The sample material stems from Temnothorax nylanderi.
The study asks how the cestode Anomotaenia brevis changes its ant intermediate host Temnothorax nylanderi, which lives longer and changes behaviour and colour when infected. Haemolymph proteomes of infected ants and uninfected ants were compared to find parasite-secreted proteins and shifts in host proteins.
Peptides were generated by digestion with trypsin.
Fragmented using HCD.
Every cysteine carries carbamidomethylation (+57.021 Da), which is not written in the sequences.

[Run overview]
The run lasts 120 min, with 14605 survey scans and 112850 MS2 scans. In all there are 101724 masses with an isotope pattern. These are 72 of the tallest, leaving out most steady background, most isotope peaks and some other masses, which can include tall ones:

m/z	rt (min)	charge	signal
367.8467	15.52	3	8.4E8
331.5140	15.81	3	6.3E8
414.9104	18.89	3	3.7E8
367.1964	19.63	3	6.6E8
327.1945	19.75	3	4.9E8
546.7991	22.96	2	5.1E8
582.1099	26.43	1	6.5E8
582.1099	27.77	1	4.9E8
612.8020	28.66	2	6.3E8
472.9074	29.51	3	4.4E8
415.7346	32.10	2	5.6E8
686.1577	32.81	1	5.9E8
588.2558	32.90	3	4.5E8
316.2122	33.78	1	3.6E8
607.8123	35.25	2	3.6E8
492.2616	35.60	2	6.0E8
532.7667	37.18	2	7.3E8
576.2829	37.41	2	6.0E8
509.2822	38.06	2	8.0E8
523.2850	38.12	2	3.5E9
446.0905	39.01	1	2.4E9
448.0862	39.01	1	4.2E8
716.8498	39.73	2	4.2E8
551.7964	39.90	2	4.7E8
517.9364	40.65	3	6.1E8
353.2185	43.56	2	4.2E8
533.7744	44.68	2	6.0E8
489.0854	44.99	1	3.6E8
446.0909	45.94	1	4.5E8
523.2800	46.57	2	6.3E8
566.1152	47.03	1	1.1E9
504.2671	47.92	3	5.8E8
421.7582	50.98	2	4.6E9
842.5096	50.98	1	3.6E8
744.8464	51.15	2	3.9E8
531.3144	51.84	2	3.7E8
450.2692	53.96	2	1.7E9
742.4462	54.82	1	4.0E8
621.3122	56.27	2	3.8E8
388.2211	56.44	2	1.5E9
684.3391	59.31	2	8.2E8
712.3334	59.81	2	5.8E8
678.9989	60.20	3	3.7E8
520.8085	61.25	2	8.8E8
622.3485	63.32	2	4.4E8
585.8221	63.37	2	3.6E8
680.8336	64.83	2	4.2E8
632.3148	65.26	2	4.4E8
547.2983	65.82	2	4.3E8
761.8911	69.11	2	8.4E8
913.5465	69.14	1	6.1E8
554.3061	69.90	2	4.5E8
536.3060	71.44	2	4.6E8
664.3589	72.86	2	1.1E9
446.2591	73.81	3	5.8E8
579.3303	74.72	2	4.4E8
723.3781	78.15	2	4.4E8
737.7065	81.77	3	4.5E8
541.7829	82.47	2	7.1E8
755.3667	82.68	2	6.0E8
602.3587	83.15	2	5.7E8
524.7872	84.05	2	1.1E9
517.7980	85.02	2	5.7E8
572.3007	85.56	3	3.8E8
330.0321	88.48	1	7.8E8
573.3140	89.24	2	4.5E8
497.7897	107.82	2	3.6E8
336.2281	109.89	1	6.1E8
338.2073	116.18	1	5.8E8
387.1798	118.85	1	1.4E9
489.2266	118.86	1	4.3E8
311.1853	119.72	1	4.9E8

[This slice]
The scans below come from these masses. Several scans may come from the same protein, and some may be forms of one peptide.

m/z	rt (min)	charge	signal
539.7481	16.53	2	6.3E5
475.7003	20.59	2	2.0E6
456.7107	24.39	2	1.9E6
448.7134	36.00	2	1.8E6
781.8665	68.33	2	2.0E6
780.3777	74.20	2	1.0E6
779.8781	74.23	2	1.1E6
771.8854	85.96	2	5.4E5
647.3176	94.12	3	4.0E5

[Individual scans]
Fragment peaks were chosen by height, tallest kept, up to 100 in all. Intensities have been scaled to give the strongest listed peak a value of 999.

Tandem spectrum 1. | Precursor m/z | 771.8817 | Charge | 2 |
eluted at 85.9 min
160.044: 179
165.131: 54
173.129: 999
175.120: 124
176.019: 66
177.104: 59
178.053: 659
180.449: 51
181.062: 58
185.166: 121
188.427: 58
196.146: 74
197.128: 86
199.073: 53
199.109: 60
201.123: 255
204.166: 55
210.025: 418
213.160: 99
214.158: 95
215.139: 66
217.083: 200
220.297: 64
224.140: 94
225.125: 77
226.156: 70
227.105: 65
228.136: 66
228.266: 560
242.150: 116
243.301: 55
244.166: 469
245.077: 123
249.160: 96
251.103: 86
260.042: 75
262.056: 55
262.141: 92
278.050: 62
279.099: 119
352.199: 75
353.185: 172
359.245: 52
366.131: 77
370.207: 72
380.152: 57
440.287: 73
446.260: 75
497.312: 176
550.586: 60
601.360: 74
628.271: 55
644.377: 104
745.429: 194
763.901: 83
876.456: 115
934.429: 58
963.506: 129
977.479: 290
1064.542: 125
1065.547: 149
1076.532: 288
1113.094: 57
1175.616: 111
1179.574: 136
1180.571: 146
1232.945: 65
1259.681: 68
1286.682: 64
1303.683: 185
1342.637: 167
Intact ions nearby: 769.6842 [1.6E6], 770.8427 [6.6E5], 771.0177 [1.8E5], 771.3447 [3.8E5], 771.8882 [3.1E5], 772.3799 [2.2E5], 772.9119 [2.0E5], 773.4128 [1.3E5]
What each peak is: 173.129 = a2, 201.123 = b2, 226.156 = y2-H2O, 244.166 = y2, 440.287 = y4, 497.312 = y5, 644.377 = y6, 745.429 = y7, 876.456 = y8, 963.506 = y9, 1064.542 = y10, 1065.547 = y10+i, 1179.574 = y11, 1180.571 = y11+i, 1342.637 = y12
Hits:
- SIYDTSMTFGPVPK (99%)
From: Lambda-crystallin-like protein (DBV15_04130, A0A4S2KW69, Temnothorax longispinosus)

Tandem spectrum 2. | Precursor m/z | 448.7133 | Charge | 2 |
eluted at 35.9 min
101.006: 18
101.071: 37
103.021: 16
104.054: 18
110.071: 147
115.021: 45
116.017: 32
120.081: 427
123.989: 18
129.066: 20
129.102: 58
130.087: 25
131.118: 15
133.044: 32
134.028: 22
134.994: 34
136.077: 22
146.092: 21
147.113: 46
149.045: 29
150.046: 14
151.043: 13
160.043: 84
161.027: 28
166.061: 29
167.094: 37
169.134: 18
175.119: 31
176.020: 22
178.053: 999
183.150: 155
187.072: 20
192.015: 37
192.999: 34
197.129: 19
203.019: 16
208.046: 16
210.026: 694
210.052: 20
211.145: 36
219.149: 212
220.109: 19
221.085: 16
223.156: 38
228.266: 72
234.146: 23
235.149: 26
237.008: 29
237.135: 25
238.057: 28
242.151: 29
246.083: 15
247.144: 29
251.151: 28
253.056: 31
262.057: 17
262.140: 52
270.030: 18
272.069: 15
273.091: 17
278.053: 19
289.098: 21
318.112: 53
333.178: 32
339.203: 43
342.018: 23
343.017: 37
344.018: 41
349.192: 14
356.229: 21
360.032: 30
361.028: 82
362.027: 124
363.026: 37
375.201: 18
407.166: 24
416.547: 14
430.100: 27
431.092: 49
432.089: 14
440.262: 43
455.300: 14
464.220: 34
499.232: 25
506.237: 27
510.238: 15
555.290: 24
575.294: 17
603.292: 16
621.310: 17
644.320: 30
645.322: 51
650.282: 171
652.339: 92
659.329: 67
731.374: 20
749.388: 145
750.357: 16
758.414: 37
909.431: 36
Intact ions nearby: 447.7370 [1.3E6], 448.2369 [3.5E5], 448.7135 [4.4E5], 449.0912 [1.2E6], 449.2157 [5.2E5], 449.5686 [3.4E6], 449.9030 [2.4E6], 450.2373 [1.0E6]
What each peak is: 104.054 = immonium M, 120.081 = immonium F, 129.102 = y1-H2O, 130.087 = y1-NH3, 147.113 = y1, 219.149 = a2, 247.144 = b2, 262.140 = y2, 333.178 = y3, 464.220 = y4, 650.282 = y6
Hits:
- FVGEMADK (95%)
From: Lambda-crystallin-like protein (DBV15_04130, A0A4S2KW69, Temnothorax longispinosus)

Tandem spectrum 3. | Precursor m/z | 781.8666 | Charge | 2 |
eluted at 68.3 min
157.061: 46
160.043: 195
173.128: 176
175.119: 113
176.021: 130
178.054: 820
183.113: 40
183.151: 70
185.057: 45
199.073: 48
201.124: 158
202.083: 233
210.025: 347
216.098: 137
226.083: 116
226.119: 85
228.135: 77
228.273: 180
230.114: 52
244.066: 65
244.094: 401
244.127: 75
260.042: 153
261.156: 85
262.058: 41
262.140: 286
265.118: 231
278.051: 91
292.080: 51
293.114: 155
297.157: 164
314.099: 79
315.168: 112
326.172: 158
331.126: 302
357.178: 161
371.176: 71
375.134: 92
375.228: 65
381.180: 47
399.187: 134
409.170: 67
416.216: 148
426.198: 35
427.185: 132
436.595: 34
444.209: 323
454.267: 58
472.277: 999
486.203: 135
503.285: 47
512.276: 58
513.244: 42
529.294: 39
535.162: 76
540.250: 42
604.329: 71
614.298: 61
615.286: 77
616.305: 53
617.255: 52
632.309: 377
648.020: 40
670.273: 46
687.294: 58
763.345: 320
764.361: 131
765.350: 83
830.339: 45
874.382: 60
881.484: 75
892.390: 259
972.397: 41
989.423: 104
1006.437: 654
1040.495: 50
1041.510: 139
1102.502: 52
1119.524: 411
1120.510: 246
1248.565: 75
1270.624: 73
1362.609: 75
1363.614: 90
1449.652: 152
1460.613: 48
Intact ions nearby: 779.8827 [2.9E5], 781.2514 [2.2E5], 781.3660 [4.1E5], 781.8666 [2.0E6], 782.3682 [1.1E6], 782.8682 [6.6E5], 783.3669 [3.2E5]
What each peak is: 173.128 = a2, 183.113 = b2-H2O, 201.124 = b2, 202.083 = internal SN, 216.098 = internal NE-CO, 226.083 = internal NE-H2O, 228.135 = internal LN, 244.094 = internal NE, 244.127 = y2-H2O, 262.140 = y2, 292.080 = internal MC, 297.157 = b3-H2O, 315.168 = b3, 326.172 = internal PLD, 331.126 = internal SNE, 357.178 = internal NEL, 371.176 = internal CPL, 375.134 = internal NEM, 375.228 = y3, 416.216 = a4, 426.198 = b4-H2O, 427.185 = b4-NH3, 444.209 = b4, 454.267 = y4-H2O, 472.277 = y4, 486.203 = internal CPLD, 535.162 = internal NEMC, 614.298 = y5-H2O, 615.286 = y5-NH3, 632.309 = y5, 763.345 = y6, 874.382 = y7-H2O, 892.390 = y7, 989.423 = y8-NH3, 1006.437 = y8, 1102.502 = y9-NH3, 1119.524 = y9, 1248.565 = y10, 1362.609 = y11, 1363.614 = y11+i, 1449.652 = y12
Hits:
- ISNELNEMCPLDK (99%)
From: Lambda-crystallin-like protein (DBV15_04130, A0A4S2KW69, Temnothorax longispinosus)

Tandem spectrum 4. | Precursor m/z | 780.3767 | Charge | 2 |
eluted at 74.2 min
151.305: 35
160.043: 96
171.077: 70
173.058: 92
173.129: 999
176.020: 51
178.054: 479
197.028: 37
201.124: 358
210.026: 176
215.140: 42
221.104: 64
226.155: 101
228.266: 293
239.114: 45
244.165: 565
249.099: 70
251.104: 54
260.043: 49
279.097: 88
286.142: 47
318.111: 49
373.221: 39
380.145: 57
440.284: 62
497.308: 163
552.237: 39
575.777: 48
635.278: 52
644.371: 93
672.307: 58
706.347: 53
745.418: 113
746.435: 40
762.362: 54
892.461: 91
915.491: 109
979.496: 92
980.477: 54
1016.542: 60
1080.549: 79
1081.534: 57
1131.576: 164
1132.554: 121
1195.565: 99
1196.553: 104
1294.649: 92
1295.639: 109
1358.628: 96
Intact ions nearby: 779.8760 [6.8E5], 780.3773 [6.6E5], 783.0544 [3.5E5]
What each peak is: 173.129 = a2, 201.124 = b2, 226.155 = y2-H2O, 244.165 = y2, 251.104 = internal YD-CO, 279.097 = internal YD, 373.221 = y7(2+), 380.145 = internal YDT, 440.284 = y4, 497.308 = y5, 644.371 = y6, 745.418 = y7, 892.461 = y8, 915.491 = y9-CH4SO, 979.496 = y9, 1016.542 = y10-CH4SO, 1080.549 = y10, 1195.565 = y11, 1358.628 = y12
Hits:
- SIYDTSM[Oxidation]TFGPVPK as its M+1 isotope (99%)
From: Lambda-crystallin-like protein (DBV15_04130, A0A4S2KW69, Temnothorax longispinosus)

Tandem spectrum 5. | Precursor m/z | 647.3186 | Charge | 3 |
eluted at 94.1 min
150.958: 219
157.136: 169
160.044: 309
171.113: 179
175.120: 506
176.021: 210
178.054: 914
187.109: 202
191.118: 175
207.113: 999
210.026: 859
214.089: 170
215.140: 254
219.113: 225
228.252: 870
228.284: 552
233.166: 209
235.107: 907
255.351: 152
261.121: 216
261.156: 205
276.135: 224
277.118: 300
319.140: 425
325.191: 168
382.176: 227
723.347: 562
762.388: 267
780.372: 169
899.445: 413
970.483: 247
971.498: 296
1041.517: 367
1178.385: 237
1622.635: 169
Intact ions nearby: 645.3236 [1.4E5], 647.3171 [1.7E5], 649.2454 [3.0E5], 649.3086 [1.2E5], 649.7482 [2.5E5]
What each peak is: 207.113 = a2, 235.107 = b2, 276.135 = internal GAF, 382.176 = b3, 723.347 = y14(2+), 762.388 = y7, 899.445 = b8, 970.483 = b9, 1041.517 = b10
Hits:
- YAFLGAFEAAHLNAEGMK (90%)
From: Lambda-crystallin-like protein (DBV15_04130, A0A4S2KW69, Temnothorax longispinosus)

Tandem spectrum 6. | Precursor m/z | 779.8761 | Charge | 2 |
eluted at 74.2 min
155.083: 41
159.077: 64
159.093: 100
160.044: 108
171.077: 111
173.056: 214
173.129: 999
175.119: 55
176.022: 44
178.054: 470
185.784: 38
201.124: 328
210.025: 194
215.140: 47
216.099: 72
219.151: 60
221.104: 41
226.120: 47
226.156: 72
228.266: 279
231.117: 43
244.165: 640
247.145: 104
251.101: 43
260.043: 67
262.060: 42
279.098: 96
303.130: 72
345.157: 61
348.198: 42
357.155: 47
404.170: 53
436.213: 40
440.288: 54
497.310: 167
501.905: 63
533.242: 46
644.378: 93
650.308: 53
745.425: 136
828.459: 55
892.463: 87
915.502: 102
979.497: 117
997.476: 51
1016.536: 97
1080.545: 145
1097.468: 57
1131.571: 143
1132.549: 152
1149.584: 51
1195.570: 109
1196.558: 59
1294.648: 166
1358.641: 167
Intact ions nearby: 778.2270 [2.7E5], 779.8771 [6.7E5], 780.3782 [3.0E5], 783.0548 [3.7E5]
Against scan 1, the neutral mass is about 15.99 Da heavier. Shared peaks include scan 1's b2, y2, y4, y5, y6 and y7. Moved by the same mass: that scan's y8 to 892.463, y9 to 979.497, y10 to 1080.545, y11 to 1195.570, y12 to 1358.641.
What each peak is: 155.083 = internal GP, 173.129 = a2, 201.124 = b2, 226.156 = y2-H2O, 244.165 = y2, 279.098 = internal YD, 440.288 = y4, 497.310 = y5, 644.378 = y6, 745.425 = y7, 828.459 = y8-CH4SO, 892.463 = y8, 915.502 = y9-CH4SO, 979.497 = y9, 1080.545 = y10, 1131.571 = y11-CH4SO, 1195.570 = y11, 1358.641 = y12
Hits:
- SIYDTSM[Oxidation]TFGPVPK (99%)
From: Lambda-crystallin-like protein (DBV15_04130, A0A4S2KW69, Temnothorax longispinosus)

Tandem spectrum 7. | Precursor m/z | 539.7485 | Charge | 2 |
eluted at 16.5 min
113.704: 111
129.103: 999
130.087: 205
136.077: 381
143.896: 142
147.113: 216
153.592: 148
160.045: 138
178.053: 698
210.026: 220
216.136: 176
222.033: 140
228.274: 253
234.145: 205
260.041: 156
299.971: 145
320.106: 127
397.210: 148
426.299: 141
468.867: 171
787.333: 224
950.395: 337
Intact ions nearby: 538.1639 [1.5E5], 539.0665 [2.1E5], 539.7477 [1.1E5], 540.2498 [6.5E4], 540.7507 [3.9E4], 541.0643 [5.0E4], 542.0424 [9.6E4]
What each peak is: 129.103 = y1-H2O, 130.087 = y1-NH3, 136.077 = immonium Y, 147.113 = y1, 216.136 = y2-H2O, 234.145 = y2, 397.210 = y3, 787.333 = y6, 950.395 = y7
Hits:
- KYCETYSK (95%)
From: Lambda-crystallin-like protein (DBV15_04130, A0A4S2KW69, Temnothorax longispinosus)

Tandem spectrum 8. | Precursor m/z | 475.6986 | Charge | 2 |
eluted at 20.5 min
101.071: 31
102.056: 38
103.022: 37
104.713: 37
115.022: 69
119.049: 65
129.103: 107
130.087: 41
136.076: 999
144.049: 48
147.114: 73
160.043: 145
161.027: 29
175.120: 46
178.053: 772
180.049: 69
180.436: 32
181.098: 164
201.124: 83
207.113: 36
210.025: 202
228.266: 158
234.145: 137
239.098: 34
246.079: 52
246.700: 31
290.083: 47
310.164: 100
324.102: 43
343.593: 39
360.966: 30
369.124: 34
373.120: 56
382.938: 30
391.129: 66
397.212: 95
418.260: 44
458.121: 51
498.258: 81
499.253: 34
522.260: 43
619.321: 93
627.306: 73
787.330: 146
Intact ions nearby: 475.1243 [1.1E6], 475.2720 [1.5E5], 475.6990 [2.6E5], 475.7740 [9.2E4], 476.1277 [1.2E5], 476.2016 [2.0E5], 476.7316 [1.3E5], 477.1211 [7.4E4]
Against scan 7, this peptide measures about 128.10 Da lighter. Shared peaks include that scan's y1, y2, y3 and y6.
What each peak is: 102.056 = immonium E, 129.103 = y1-H2O, 130.087 = y1-NH3, 136.076 = immonium Y, 147.114 = y1, 234.145 = y2, 324.102 = b2, 373.120 = internal CET-H2O, 391.129 = internal CET, 397.212 = y3, 498.258 = y4, 627.306 = y5, 787.330 = y6
Hits:
- YCETYSK (99%)
From: Lambda-crystallin-like protein (DBV15_04130, A0A4S2KW69, Temnothorax longispinosus)

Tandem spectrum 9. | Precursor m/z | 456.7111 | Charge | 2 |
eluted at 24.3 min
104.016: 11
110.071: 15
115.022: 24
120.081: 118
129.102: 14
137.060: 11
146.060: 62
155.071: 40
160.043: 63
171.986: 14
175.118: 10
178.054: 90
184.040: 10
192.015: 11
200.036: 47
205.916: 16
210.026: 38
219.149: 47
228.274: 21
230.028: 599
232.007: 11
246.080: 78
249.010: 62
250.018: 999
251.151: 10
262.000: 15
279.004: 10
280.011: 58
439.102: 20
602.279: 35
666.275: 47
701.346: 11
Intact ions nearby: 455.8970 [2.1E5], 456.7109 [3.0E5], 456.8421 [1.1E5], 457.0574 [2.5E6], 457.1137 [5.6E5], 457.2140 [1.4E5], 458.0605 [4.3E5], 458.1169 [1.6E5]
What each peak is: 120.081 = immonium F, 129.102 = y1-H2O, 219.149 = a2, 602.279 = y6-CH4SO, 666.275 = y6, 701.346 = y7-CH4SO
Hits:
- FVGEM[Oxidation]ADK (60%)
- other (40%)
From: Lambda-crystallin-like protein (DBV15_04130, A0A4S2KW69, Temnothorax longispinosus), if the peptide is right

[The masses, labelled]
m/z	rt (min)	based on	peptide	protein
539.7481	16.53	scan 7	KYCETYSK	Lambda-crystallin-like protein (A0A4S2KW69)
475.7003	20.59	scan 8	YCETYSK	Lambda-crystallin-like protein (A0A4S2KW69)
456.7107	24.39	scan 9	FVGEM[Oxidation]ADK (uncertain)	Lambda-crystallin-like protein (A0A4S2KW69), if the peptide is right
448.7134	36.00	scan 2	FVGEMADK	Lambda-crystallin-like protein (A0A4S2KW69)
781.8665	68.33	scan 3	ISNELNEMCPLDK	Lambda-crystallin-like protein (A0A4S2KW69)
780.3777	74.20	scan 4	SIYDTSM[Oxidation]TFGPVPK as its M+1 isotope	Lambda-crystallin-like protein (A0A4S2KW69)
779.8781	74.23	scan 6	SIYDTSM[Oxidation]TFGPVPK	Lambda-crystallin-like protein (A0A4S2KW69)
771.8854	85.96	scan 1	SIYDTSMTFGPVPK	Lambda-crystallin-like protein (A0A4S2KW69)
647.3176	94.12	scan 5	YAFLGAFEAAHLNAEGMK	Lambda-crystallin-like protein (A0A4S2KW69)

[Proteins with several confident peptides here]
- Scans 1, 2, 3, 4, 5, 6, 7 and 8: 6 peptides of Lambda-crystallin-like protein (DBV15_04130, A0A4S2KW69, Temnothorax longispinosus). These scans cover residues 231-291 of its 318 residues. Scan 9 may belong here too.